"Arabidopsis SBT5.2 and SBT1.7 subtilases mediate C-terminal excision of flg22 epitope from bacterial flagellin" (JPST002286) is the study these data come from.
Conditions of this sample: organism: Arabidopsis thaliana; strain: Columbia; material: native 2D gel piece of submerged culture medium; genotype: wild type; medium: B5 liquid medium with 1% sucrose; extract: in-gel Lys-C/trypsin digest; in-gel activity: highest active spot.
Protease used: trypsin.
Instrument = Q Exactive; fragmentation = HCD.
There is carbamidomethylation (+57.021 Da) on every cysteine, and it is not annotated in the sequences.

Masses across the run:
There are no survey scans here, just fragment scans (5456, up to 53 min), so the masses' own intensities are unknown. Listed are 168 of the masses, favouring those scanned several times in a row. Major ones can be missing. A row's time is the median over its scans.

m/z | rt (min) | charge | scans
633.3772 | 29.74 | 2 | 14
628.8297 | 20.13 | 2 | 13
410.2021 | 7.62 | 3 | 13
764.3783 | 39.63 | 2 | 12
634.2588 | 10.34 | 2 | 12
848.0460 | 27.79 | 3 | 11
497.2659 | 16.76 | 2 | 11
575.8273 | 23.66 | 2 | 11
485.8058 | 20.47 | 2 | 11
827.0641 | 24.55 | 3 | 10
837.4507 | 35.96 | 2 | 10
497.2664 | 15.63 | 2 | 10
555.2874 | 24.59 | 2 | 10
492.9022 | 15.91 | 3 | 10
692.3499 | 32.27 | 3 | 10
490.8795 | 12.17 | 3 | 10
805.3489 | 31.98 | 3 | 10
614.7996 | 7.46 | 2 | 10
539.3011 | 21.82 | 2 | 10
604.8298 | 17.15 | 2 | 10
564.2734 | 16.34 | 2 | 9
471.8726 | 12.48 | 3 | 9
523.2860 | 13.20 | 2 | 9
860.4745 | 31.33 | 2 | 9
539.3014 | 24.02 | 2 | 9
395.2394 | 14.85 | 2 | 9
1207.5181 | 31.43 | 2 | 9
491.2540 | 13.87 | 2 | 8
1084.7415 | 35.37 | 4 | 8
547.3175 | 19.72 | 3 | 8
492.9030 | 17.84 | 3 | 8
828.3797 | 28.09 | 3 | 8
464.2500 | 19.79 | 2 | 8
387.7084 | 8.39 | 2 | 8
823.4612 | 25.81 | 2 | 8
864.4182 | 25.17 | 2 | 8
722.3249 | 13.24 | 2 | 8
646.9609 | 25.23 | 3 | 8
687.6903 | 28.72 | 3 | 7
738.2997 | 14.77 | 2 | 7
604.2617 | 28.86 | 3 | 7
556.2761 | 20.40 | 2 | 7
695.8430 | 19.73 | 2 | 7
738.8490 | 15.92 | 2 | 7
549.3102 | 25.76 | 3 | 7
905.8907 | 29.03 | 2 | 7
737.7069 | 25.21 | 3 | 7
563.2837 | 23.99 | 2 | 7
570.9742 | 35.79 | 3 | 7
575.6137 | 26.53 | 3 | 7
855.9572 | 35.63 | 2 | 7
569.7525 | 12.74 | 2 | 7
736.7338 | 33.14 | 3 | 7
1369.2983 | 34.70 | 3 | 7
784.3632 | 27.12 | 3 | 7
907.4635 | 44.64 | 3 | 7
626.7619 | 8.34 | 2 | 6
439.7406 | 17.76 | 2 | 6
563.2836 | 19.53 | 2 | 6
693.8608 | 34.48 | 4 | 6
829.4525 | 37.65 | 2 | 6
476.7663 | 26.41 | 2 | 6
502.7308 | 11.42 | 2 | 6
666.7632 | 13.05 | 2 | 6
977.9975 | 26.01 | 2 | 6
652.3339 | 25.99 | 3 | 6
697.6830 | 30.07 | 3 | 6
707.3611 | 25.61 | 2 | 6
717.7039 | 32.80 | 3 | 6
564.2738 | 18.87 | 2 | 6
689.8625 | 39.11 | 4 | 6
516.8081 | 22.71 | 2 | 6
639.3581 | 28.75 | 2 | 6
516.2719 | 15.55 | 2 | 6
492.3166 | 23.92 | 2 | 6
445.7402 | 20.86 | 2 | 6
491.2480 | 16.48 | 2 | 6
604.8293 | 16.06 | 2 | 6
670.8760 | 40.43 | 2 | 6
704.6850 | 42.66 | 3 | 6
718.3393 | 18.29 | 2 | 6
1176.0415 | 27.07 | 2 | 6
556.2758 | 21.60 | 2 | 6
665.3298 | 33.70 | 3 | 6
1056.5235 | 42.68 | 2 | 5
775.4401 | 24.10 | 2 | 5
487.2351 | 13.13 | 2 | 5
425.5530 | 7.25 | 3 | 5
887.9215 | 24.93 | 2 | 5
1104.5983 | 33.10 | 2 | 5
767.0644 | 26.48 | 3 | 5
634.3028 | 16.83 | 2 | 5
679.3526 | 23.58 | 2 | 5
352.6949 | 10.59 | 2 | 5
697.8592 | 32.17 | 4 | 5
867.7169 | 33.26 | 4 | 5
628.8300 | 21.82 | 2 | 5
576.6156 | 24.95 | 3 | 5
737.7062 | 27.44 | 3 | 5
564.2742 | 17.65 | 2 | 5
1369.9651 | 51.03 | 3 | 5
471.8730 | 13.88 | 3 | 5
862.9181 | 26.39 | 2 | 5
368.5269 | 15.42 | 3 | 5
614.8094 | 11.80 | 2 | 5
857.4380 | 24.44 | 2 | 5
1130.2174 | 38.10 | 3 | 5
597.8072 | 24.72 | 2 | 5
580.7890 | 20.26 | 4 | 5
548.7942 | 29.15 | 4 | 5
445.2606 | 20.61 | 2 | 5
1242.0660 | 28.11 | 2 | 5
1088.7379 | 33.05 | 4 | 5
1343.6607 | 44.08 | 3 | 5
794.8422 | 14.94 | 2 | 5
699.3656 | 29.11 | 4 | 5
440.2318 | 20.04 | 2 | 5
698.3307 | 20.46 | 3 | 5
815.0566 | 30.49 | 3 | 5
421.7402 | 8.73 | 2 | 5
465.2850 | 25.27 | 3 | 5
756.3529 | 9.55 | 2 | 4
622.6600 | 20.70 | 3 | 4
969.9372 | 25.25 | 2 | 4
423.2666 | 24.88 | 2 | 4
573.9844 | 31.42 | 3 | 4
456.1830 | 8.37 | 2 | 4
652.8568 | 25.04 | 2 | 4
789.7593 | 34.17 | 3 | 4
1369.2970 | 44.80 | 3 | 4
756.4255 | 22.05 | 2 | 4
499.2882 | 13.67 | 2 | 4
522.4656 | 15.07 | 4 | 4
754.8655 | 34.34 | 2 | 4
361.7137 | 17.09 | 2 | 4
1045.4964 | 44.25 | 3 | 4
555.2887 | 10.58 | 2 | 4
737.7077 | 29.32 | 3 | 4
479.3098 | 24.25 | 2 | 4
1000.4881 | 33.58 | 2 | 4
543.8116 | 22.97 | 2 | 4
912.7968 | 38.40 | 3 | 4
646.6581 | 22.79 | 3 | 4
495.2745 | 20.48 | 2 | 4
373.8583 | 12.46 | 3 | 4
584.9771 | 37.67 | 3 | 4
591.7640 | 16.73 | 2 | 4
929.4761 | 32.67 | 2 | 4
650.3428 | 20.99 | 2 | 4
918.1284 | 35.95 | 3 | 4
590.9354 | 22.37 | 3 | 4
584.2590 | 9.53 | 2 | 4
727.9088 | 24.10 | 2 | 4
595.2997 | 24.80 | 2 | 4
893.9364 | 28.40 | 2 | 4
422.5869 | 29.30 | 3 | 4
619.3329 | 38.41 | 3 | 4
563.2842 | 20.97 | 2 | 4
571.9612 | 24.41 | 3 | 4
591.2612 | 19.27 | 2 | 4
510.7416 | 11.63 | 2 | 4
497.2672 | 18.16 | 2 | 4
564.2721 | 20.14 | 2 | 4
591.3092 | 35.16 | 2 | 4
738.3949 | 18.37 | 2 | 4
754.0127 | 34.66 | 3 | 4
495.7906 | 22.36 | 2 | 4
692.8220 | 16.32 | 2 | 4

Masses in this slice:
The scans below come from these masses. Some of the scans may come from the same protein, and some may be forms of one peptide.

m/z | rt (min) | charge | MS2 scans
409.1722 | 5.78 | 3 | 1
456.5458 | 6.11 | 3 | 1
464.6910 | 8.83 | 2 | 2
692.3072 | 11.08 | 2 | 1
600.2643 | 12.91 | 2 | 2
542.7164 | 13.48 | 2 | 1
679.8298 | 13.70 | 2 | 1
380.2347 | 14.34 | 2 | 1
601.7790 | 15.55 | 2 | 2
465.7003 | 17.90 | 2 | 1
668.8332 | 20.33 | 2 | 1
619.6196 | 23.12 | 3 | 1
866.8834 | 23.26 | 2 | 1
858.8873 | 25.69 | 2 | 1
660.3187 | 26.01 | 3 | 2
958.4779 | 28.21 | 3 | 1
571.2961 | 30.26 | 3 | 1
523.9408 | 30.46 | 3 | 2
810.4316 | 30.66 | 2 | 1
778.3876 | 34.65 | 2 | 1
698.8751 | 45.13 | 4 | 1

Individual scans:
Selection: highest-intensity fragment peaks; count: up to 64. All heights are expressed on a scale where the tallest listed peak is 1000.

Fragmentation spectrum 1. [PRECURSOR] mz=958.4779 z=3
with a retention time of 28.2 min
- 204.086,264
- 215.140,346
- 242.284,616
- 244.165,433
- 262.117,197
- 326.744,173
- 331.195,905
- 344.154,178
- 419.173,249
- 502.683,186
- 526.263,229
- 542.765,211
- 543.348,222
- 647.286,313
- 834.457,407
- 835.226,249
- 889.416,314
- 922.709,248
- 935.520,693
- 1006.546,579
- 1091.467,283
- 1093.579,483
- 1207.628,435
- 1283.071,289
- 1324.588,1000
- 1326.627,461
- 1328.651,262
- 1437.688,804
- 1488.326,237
Peptide: YSWLTTHNSYAITGANSATGSFLVSPK (highly likely, 90%)
Fragment ions:
b11+	1324.59
y3+	331.20
b12+	1437.69
y9+	935.52
y10+	1006.55
y11+	1093.58
y12+	1207.63
y2+	244.17
y8+	834.46
LT internal	215.14
b7+	889.42
b3-H2O+	419.17
y5+	543.35
TGAN internal	344.15

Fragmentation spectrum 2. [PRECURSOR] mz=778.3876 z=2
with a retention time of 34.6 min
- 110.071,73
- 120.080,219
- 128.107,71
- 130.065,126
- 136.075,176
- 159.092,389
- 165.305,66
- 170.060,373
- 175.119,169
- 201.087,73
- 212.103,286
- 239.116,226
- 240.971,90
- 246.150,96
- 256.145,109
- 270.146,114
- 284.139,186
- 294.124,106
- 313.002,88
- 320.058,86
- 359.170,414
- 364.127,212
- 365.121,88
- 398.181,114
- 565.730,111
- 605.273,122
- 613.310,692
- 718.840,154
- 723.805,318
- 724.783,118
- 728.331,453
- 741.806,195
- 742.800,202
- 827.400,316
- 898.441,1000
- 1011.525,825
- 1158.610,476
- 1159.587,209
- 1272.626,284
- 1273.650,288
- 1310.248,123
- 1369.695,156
Peptide: WPNFIAVDFYQR (almost certain, 99%)
Fragment ions:
y7+	898.44
y8+	1011.53
y4+	613.31
y5+	728.33
PNF internal	359.17
immonium W	159.09
y6+	827.40
PN internal	212.10
y10+	1272.63
immonium F	120.08
b2+	284.14
immonium Y	136.08
y1+	175.12
y11+	1369.70
b3+	398.18
a2+	256.15

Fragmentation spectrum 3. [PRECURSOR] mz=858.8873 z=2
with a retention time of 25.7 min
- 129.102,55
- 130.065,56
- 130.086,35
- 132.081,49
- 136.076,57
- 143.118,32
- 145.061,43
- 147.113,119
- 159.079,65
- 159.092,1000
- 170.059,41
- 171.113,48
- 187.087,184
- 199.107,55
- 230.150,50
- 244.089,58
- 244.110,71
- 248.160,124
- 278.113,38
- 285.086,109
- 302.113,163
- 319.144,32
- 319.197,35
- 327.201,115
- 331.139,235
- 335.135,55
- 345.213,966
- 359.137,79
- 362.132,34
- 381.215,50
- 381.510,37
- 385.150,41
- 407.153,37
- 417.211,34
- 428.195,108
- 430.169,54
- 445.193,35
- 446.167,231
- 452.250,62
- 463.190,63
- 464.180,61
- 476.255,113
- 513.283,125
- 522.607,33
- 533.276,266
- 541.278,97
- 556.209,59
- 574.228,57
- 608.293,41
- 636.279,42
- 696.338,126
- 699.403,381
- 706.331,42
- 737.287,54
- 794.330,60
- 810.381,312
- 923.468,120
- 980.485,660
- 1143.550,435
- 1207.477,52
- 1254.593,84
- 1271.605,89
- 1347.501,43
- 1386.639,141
Peptide: SGWDQYGINYGMPTK (almost certain, 99%)
Fragment ions:
immonium W	159.09
y3+	345.21
y9+	980.49
y10+	1143.55
y7+	810.38
y5+	533.28
b3+	331.14
b4+	446.17
WD internal	302.11
y12+	1386.64
y6+	696.34
y2+	248.16
y8+	923.47
y1+	147.11
y3-H2O+	327.20
y4+	476.26
y11+	1271.61
y11-NH3+	1254.59
GWD internal	359.14
GW internal	244.11
DQYG internal	464.18
b5-H2O+	556.21
b5+	574.23
immonium Y	136.08
NYG internal	335.14
y1-H2O+	129.10
PT internal	199.11
b6+	737.29
WDQ internal	430.17
y2-H2O+	230.15
GI internal	171.11
b2+	145.06
NY internal	278.11
DQY internal	407.15
y1-NH3+	130.09
GI-CO internal	143.12

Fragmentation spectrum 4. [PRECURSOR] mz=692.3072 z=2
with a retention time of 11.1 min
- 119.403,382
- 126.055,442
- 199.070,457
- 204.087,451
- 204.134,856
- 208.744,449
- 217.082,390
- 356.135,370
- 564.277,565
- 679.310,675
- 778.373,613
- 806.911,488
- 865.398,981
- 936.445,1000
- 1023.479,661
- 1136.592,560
Peptide: GSSESASVDTCVGK (almost certain, 99%)
Fragment ions:
y9+	936.45
y8+	865.40
y2+	204.13
y6+	679.31
y10+	1023.48
y7+	778.37
y5+	564.28
SE-H2O internal	199.07
SE internal	217.08

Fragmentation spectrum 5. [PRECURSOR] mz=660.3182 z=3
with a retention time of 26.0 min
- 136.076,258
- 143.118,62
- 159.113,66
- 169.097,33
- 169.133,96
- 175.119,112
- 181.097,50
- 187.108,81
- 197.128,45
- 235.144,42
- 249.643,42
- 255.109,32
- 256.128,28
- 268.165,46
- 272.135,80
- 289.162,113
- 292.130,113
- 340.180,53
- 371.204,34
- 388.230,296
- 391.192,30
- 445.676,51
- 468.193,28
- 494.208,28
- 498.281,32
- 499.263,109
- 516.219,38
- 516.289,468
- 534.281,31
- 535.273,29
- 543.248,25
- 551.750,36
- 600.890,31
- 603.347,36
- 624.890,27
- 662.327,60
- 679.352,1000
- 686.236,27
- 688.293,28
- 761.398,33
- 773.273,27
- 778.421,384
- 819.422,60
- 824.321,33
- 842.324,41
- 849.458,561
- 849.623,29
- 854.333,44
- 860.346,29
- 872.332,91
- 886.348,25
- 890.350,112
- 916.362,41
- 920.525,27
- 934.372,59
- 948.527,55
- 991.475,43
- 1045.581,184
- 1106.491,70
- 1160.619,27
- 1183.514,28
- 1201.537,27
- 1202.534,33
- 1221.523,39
Peptide: no confident match
A peptide near this m/z would explain some peaks: VDDGDSEISLDR (2+), giving y1+ 175.12, y5+ 603.35, y7+ 819.42, y9+ 991.48, y10+ 1106.49, y11+ 1221.52

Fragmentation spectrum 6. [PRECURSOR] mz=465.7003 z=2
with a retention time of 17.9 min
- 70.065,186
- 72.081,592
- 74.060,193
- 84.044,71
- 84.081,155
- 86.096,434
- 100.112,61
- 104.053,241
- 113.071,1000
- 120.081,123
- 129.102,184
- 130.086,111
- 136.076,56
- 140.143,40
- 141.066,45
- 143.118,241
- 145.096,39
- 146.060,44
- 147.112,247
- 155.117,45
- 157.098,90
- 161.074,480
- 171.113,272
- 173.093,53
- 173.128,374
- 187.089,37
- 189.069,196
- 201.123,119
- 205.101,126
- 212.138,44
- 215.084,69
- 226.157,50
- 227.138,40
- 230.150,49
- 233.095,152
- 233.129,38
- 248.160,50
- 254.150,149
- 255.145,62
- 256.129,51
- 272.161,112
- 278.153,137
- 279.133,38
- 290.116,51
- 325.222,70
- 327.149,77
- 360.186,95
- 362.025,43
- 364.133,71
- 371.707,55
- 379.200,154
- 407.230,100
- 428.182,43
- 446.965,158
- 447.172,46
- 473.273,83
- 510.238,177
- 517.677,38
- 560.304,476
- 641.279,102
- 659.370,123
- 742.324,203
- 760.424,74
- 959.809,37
Peptide: GMTMMTMK (almost certain, 99%)
Fragment ions:
a2+	161.07
y1+	147.11
immonium M	104.05
y6+	742.32
b2+	189.07
immonium T	74.06
y1-H2O+	129.10
y4+	510.24
immonium K-NH3	84.08
y3+	379.20
y2+	278.15
y1-NH3+	130.09
y5+	641.28
MTM internal	364.13
b3+	290.12
y7-H2O++	428.18

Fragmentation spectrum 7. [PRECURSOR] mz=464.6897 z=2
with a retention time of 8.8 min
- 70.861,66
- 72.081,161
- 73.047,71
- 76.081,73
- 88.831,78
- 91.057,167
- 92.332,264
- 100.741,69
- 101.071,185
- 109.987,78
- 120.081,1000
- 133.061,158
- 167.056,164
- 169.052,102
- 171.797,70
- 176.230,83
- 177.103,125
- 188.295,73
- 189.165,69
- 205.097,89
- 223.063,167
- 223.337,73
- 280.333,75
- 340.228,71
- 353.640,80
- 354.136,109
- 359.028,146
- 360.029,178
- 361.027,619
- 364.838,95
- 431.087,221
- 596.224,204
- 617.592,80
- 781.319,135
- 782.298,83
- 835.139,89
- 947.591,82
Peptide: FGQTCCR (highly likely, 95%)
Fragment ions:
immonium F	120.08
y4+	596.22
immonium Q	101.07
y6+	781.32
a2+	177.10
y5-NH3++	354.14
b2+	205.10
y5-H2O++	353.64

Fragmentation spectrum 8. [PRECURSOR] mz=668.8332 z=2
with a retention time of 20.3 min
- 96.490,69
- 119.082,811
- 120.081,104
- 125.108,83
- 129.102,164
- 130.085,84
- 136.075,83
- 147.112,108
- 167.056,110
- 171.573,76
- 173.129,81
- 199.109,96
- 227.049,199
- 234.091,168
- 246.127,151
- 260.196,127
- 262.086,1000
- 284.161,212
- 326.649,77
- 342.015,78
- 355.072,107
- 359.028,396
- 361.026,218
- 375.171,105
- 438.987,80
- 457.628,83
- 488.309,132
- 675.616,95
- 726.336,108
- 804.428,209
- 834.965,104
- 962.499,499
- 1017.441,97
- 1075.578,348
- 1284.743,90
Peptide: TCISAGCVVELK (almost certain, 99%)
Fragment ions:
b2+	262.09
y9+	962.50
y10+	1075.58
y7+	804.43
a2+	234.09
y1-H2O+	129.10
y4+	488.31
y2+	260.20
y1+	147.11
b3+	375.17
y1-NH3+	130.09

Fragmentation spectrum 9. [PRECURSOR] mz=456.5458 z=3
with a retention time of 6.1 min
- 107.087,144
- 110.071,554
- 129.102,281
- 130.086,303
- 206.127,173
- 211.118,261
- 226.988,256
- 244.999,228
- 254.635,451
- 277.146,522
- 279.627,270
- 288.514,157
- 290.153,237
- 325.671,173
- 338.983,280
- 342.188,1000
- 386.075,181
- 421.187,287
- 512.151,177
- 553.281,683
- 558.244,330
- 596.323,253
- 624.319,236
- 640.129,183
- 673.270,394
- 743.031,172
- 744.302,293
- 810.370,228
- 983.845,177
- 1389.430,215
Peptide: ARNPNAADHCNK (almost certain, 99%)
Fragment ions:
b3+	342.19
b5+	553.28
immonium H	110.07
b5++	277.15
y5+	673.27
y4+	558.24
y1-NH3+	130.09
y6+	744.30
y3+	421.19
y1-H2O+	129.10
y4++	279.63
b2-NH3+	211.12
a6+	596.32
b6+	624.32

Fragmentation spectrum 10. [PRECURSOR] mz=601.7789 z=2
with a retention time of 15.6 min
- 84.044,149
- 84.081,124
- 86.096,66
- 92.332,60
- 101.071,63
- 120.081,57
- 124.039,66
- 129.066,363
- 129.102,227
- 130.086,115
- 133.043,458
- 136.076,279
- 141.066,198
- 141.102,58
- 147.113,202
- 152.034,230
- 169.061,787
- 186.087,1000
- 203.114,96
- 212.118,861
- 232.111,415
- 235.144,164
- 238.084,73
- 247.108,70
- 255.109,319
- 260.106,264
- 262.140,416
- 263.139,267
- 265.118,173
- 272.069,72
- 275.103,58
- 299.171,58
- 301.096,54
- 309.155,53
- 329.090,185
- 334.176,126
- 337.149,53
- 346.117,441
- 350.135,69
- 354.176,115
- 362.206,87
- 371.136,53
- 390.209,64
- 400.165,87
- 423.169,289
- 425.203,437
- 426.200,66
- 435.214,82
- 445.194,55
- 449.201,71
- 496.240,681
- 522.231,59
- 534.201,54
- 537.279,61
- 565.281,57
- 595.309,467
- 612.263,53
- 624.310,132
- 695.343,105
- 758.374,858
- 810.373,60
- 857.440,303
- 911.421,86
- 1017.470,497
Peptide: GQCVYVAYDK (almost certain, 99%)
Fragment ions:
b2+	186.09
y6+	758.37
b2-NH3+	169.06
y4+	496.24
y8+	1017.47
y5+	595.31
immonium C(cam)	133.04
b3+	346.12
y3+	425.20
y2+	262.14
CV-CO internal	232.11
y7+	857.44
CVY internal	423.17
immonium Y	136.08
VY internal	263.14
CV internal	260.11
y1-H2O+	129.10
y1+	147.11
b3-NH3+	329.09
VY-CO internal	235.14
immonium Q-NH3	84.04
YVA internal	334.18
immonium K-NH3	84.08
y1-NH3+	130.09
VYV internal	362.21
VAYD internal	449.20
AYD internal	350.14
immonium Q	101.07

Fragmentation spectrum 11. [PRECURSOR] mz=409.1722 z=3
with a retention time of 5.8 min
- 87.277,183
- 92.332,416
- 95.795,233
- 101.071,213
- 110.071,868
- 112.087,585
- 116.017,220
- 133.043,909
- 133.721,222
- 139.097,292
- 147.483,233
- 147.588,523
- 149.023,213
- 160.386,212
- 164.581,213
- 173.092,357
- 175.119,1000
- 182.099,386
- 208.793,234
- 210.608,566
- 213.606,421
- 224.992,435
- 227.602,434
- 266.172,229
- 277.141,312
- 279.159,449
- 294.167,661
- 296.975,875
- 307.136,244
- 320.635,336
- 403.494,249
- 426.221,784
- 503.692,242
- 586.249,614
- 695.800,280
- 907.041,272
Peptide: RHCGECNHR (almost certain, 99%)
Fragment ions:
y1+	175.12
immonium C(cam)	133.04
immonium H	110.07
y3+	426.22
b2+	294.17
y4+	586.25
immonium R-NH3	112.09
b2++	147.59
b3++	227.60
b5++	320.64
b2-NH3+	277.14
parent-NH3+++	403.49
a2+	266.17

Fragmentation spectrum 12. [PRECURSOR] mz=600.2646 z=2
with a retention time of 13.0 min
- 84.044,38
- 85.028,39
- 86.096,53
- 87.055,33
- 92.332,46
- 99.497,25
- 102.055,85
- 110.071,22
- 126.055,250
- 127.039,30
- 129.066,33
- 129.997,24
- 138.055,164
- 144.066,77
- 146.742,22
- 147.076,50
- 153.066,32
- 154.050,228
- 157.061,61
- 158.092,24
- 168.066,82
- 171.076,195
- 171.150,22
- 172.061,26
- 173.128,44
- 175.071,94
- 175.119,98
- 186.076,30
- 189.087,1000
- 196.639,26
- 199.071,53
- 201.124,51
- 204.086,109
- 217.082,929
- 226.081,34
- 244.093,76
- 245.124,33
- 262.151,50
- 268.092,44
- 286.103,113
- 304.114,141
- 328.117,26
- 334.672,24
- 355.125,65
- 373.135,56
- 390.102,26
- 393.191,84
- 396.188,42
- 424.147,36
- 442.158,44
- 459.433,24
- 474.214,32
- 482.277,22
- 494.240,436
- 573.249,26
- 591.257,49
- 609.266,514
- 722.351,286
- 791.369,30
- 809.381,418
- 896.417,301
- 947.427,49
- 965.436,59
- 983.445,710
Peptide: SESSSLDTMSR (almost certain, 99%)
Fragment ions:
a2+	189.09
b2+	217.08
y9+	983.45
y5+	609.27
y4+	494.24
y7+	809.38
y8+	896.42
y6+	722.35
b3+	304.11
b3-H2O+	286.10
y1+	175.12
SS internal	175.07
immonium E	102.06
y3+	393.19
SS-H2O internal	157.06
y9-H2O+	965.44
b4-H2O+	373.14
immonium L/I	86.10
b2-H2O+	199.07
SL internal	201.12
y2+	262.15
SS-CO internal	147.08
b6+	591.26
SL-CO internal	173.13
y7-H2O++	396.19
immonium E-H2O	84.04
y2-NH3+	245.12
y7-H2O+	791.37
b6-H2O+	573.25
y1-NH3+	158.09

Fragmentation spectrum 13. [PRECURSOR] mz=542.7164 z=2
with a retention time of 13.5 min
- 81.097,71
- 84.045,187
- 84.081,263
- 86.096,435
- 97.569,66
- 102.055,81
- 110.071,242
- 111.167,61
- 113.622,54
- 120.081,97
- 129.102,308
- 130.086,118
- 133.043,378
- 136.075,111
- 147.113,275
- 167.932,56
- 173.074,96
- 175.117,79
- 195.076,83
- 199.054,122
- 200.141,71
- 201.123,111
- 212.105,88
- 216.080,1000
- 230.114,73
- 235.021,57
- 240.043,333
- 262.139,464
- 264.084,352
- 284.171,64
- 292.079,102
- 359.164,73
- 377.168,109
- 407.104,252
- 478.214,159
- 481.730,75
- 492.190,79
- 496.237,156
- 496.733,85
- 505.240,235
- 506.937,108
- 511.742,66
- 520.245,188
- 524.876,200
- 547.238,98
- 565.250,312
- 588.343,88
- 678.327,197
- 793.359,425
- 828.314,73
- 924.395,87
Peptide: CMDLSTDDK (almost certain, 99%)
Fragment ions:
y2+	262.14
immonium L/I	86.10
y7+	793.36
a1+	133.04
a2+	264.08
y5+	565.25
y1-H2O+	129.10
y1+	147.11
immonium K-NH3	84.08
b3+	407.10
y6+	678.33
y4+	478.21
y1-NH3+	130.09
LS internal	201.12
y3+	377.17
b2+	292.08
y5-H2O+	547.24
y8+	924.40

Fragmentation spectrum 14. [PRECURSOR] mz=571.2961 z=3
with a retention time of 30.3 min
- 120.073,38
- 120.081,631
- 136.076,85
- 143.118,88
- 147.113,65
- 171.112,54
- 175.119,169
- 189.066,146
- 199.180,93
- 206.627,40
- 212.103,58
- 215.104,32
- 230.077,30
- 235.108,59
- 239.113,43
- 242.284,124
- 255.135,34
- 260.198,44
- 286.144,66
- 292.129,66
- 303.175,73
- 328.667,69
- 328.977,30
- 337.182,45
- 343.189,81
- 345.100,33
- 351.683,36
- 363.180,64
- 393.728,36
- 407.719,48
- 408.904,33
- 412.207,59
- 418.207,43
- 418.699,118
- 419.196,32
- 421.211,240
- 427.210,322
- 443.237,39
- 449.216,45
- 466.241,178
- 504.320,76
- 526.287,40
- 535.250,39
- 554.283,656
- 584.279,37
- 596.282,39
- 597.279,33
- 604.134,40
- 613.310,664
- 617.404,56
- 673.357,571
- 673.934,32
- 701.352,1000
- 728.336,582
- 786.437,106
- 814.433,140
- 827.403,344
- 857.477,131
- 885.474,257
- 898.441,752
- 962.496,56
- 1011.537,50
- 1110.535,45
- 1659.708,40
Against scan 2, this peptide measures about 156.11 Da heavier. The peaks in common include scan 2's y1+, y4+, y5+, y6+, y7+ and y8+. Shifted by that mass: that scan's b3+ to 554.28 (b4+ here).
Peptide: RWPNFIAVDFYQR (almost certain, 99%)
Fragment ions:
b5+	701.35
y7+	898.44
y4+	613.31
b4+	554.28
immonium F	120.08
y5+	728.34
a5+	673.36
y6+	827.40
b7+	885.47
y3+	466.24
y1+	175.12
b6+	814.43
a7+	857.48
a6+	786.44
AV-CO internal	143.12
immonium Y	136.08
b2+	343.19
y2+	303.18
YQ internal	292.13
PN internal	212.10
AV internal	171.11
y8+	1011.54
b6++	407.72
y3-NH3+	449.22
a4+	526.29
y4-NH3+	596.28
b7++	443.24
VD internal	215.10

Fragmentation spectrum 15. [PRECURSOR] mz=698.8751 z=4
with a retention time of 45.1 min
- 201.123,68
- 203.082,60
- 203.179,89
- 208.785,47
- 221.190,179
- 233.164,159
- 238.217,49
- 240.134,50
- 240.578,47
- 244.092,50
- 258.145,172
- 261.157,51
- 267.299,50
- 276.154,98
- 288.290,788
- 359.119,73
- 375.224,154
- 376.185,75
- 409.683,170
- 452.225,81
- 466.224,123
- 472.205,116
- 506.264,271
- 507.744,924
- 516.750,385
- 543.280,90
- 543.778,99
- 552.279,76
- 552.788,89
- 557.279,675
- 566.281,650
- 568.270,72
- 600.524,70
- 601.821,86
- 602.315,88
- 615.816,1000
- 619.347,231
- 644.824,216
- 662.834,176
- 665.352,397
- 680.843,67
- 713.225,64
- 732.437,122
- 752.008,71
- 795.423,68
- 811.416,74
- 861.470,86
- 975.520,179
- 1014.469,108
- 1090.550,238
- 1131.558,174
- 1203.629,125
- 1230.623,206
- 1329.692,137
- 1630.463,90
Peptide: RFFHDDITVVVIFIDNELLMVEK (almost certain, 99%)
Fragment ions:
b10++	615.82
b8-H2O++	507.74
b9-H2O++	557.28
b9++	566.28
b11++	665.35
b8++	516.75
y4+	506.26
y9+	1090.55
y5+	619.35
b10+	1230.62
y8+	975.52
b9+	1131.56
y2-H2O+	258.15
b6++	409.68
IF-CO internal	233.16
y3+	375.22
b11+	1329.69
y10+	1203.63
b7++	466.22
y6+	732.44
IDNE internal	472.21
b8-H2O+	1014.47
y2+	276.15
y10++	602.32
y7+	861.47
FID internal	376.19
DNE internal	359.12
b13++	795.42
TV internal	201.12
IF internal	261.16
NE internal	244.09

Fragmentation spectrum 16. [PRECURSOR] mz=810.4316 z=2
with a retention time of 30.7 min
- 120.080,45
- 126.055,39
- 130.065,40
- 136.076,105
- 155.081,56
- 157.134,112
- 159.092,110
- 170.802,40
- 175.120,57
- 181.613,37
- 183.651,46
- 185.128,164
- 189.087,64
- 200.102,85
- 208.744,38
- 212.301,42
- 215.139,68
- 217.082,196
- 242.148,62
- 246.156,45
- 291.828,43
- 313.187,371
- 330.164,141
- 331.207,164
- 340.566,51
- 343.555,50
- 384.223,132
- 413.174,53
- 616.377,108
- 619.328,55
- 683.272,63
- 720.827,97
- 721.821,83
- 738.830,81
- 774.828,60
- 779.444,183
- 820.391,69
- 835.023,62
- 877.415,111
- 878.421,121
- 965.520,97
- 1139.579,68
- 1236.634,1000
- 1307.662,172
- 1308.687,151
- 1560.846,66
Peptide: ALQAPSSWYGLISAR (almost certain, 99%)
Fragment ions:
y11+	1236.63
b3+	313.19
y7+	779.44
y12+	1307.66
b2+	185.13
b4+	384.22
a2+	157.13
immonium W	159.09
y6+	616.38
immonium Y	136.08
y8+	965.52
QA internal	200.10
y10+	1139.58
LQ internal	242.15
y1+	175.12
y2+	246.16

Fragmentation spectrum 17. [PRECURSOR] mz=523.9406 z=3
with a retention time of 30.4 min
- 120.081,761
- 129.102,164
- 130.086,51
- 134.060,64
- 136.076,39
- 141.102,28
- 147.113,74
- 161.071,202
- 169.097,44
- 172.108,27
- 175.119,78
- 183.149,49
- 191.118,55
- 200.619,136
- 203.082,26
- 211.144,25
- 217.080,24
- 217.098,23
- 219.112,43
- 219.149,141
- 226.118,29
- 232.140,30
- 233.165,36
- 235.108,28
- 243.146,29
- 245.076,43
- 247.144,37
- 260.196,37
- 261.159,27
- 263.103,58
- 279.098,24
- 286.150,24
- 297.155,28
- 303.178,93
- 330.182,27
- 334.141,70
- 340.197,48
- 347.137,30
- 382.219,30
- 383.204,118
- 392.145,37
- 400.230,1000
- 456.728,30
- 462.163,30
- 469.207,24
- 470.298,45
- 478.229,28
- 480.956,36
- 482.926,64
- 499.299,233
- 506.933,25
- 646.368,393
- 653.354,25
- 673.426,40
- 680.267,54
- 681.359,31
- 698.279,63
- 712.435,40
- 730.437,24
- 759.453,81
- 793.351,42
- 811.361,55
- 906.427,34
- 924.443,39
Peptide: FADYGGSLLFVPAGR (almost certain, 99%)
Fragment ions:
y4+	400.23
immonium F	120.08
y6+	646.37
y5+	499.30
FV-CO internal	219.15
y4++	200.62
y4-NH3+	383.20
y3+	303.18
y7+	759.45
y1+	175.12
b3+	334.14
b7+	698.28
a2+	191.12
b8+	811.36
b7-H2O+	680.27
PA internal	169.10
b2+	219.11
b8-H2O+	793.35
immonium Y	136.08
b9+	924.44
FV internal	247.14
LF-CO internal	233.17
y4-H2O+	382.22
y2+	232.14
PAG internal	226.12
PA-CO internal	141.10
LF internal	261.16
y3-NH3+	286.15
DY internal	279.10

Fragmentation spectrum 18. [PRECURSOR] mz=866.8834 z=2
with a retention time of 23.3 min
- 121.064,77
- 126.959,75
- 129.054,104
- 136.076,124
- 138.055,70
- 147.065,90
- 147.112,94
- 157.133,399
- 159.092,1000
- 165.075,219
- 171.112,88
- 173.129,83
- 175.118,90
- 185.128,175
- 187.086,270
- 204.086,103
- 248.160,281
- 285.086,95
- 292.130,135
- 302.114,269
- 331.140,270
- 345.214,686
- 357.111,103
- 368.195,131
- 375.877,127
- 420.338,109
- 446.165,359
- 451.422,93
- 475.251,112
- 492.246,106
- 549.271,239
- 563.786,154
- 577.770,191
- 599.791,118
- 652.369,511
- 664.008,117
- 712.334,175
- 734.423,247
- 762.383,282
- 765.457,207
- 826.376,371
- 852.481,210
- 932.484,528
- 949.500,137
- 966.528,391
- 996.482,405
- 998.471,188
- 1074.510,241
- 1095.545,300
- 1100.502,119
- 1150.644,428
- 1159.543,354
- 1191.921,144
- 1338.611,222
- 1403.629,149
Compared with scan 3, the neutral mass is about 15.99 Da heavier. Recurring here: scan 3's b3+, b4+, y1+, y2+ and y3+. Moved by the same mass: scan 3's y4+ to 492.25, y5+ to 549.27, y6+ to 712.33, y7+ to 826.38, y9+ to 996.48.
Peptide: SGWDQYGINYGM[+15.9949]PTK (almost certain, 99%)
Fragment ions:
immonium W	159.09
y3+	345.21
y9-CH4SO+	932.48
y9+	996.48
y7+	826.38
b4+	446.17
y10+	1159.54
y10-CH4SO+	1095.55
y2+	248.16
b3+	331.14
y5+	549.27
y6+	712.33
immonium Y	136.08
y4+	492.25
y1+	147.11

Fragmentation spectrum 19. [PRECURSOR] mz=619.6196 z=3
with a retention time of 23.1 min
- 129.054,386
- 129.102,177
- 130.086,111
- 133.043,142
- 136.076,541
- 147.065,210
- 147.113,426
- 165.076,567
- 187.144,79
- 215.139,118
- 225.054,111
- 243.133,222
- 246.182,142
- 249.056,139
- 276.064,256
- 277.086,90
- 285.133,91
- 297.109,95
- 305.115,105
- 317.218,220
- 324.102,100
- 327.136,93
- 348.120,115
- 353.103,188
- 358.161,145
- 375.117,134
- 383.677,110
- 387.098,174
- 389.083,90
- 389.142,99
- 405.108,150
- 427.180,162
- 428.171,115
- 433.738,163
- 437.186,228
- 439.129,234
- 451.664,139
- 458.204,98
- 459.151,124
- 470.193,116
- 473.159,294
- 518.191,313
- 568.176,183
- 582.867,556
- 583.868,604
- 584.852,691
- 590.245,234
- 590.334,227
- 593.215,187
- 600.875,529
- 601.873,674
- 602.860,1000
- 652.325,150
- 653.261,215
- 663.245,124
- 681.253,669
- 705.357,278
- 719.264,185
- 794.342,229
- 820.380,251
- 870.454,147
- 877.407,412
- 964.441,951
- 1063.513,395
Peptide: IEDCYIVSGDDCIAVK (almost certain, 99%)
Fragment ions:
y9+	964.44
b5+	681.25
immonium Y	136.08
y1+	147.11
y8+	877.41
y10+	1063.51
b4+	518.19
y6+	705.36
y7+	820.38
DCY internal	439.13
b6+	794.34
CYI internal	437.19
y5+	590.33
b2+	243.13
y3+	317.22
a5+	653.26
y1-H2O+	129.10
EDC-H2O internal	387.10
EDC internal	405.11
b3+	358.16
y2+	246.18
immonium C(cam)	133.04
SGDD internal	375.12
b5-H2O+	663.25
a2+	215.14
y1-NH3+	130.09

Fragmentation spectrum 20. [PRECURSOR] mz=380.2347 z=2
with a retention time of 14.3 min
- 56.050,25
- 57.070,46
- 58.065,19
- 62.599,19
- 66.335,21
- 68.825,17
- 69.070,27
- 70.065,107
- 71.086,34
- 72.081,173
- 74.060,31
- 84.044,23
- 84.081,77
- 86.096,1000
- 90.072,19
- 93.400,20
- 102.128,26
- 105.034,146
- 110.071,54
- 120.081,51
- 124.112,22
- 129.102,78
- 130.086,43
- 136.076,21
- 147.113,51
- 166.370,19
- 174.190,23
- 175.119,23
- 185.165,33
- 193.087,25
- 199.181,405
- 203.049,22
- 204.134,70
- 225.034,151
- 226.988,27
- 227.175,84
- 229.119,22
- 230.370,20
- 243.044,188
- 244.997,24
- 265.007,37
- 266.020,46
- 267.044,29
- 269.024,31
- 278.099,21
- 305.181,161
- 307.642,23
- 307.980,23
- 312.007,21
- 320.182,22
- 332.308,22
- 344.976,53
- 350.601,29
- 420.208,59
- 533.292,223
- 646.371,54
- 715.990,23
Peptide: IILDTGK (almost certain, 98%)
Fragment ions:
immonium L/I	86.10
a2+	199.18
y5+	533.29
y3+	305.18
b2+	227.18
y1-H2O+	129.10
immonium K-NH3	84.08
y2+	204.13
y4+	420.21
y6+	646.37
y1+	147.11
y1-NH3+	130.09
immonium T	74.06
LD internal	229.12

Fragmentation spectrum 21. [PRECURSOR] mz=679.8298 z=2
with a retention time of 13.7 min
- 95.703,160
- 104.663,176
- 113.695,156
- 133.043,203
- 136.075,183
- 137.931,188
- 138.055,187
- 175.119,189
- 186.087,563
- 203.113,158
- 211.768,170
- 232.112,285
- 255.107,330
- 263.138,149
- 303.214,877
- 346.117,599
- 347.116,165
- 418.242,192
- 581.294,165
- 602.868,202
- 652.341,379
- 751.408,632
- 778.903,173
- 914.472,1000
Relative to scan 10, this peptide measures about 156.10 Da heavier. Recurring here: scan 10's b2+ and b3+. Moved by the same mass: that scan's y1+ to 303.21 (y2+ here), y2+ to 418.24 (y3+ here), y4+ to 652.34 (y5+ here), y5+ to 751.41 (y6+ here), y6+ to 914.47 (y7+ here).
Peptide: GQCVYVAYDKR (almost certain, 99%)
Fragment ions:
y7+	914.47
y2+	303.21
y6+	751.41
b3+	346.12
b2+	186.09
y5+	652.34
immonium C(cam)	133.04
y3+	418.24
y1+	175.12
immonium Y	136.08
VY internal	263.14

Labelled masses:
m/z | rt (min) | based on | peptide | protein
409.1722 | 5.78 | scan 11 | RHCGECNHR | At5g55110
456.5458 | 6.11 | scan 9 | ARNPNAADHCNK | At5g55110
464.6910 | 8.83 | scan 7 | FGQTCCR | At5g55110
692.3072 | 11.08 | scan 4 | GSSESASVDTCVGK | Transmembrane protein (F4J4F8)
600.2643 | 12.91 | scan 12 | SESSSLDTMSR | C7A10.410
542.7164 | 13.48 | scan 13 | CMDLSTDDK | At5g55110
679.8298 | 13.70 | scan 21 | GQCVYVAYDKR | At5g55110 (or a close relative)
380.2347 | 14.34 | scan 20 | IILDTGK | Transmembrane protein (F4J4F8)
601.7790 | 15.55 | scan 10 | GQCVYVAYDK | At5g55110 (or a close relative)
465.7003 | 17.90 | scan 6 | GMTMMTMK | Polygalacturonase (A0A5S9XVT1)
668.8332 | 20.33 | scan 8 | TCISAGCVVELK | T9A21.100
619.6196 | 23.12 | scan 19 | IEDCYIVSGDDCIAVK | Polygalacturonase (A0A5S9XVT1)
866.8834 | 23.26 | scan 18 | SGWDQYGINYGM[+15.9949]PTK | Polygalacturonase (A0A5S9XVT1)
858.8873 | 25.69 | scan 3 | SGWDQYGINYGMPTK | Polygalacturonase (A0A5S9XVT1)
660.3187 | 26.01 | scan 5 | no label | -
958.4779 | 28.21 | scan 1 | YSWLTTHNSYAITGANSATGSFLVSPK | C7A10.410
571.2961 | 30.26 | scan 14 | RWPNFIAVDFYQR | C7A10.410
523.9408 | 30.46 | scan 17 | FADYGGSLLFVPAGR | Polygalacturonase (A0A5S9XVT1)
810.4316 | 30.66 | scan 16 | ALQAPSSWYGLISAR | T9A21.100
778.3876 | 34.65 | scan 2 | WPNFIAVDFYQR | C7A10.410
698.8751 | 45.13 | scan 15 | RFFHDDITVVVIFIDNELLMVEK | PP2C68

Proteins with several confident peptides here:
- Scans 1, 2, 12 and 14: 4 peptides of MAP3K-like protein kinase (C7A10.410, O23190, Arabidopsis thaliana). These scans cover residues 388-414, 574-584 and 623-635 of its 799 residues.
- Scans 3, 6, 17, 18 and 19: 4 peptides of Polygalacturonase (At4g23500, A0A5S9XVT1, Arabidopsis thaliana). These scans cover residues 97-111, 267-297 and 360-367 of its 495 residues.
- Scans 4 and 20: 2 peptides of Transmembrane protein (At3g51580, F4J4F8, Arabidopsis thaliana). These scans cover residues 165-178 and 269-275 of its 410 residues.
- Scans 7, 9, 10, 11, 13 and 21: 6 peptides of Stigma-specific STIG1-like protein 2 (At5g55110, Q9FLQ0, Arabidopsis thaliana). These scans cover residues 68-79, 104-112 and 123-148 of its 163 residues. 2 of the peptides could also come from a close relative.
- Scans 8 and 16: 2 peptides of Receptor serine/threonine kinase-like protein (T9A21.100, O49728, Arabidopsis thaliana). These scans cover residues 49-63 and 129-140 of its 687 residues.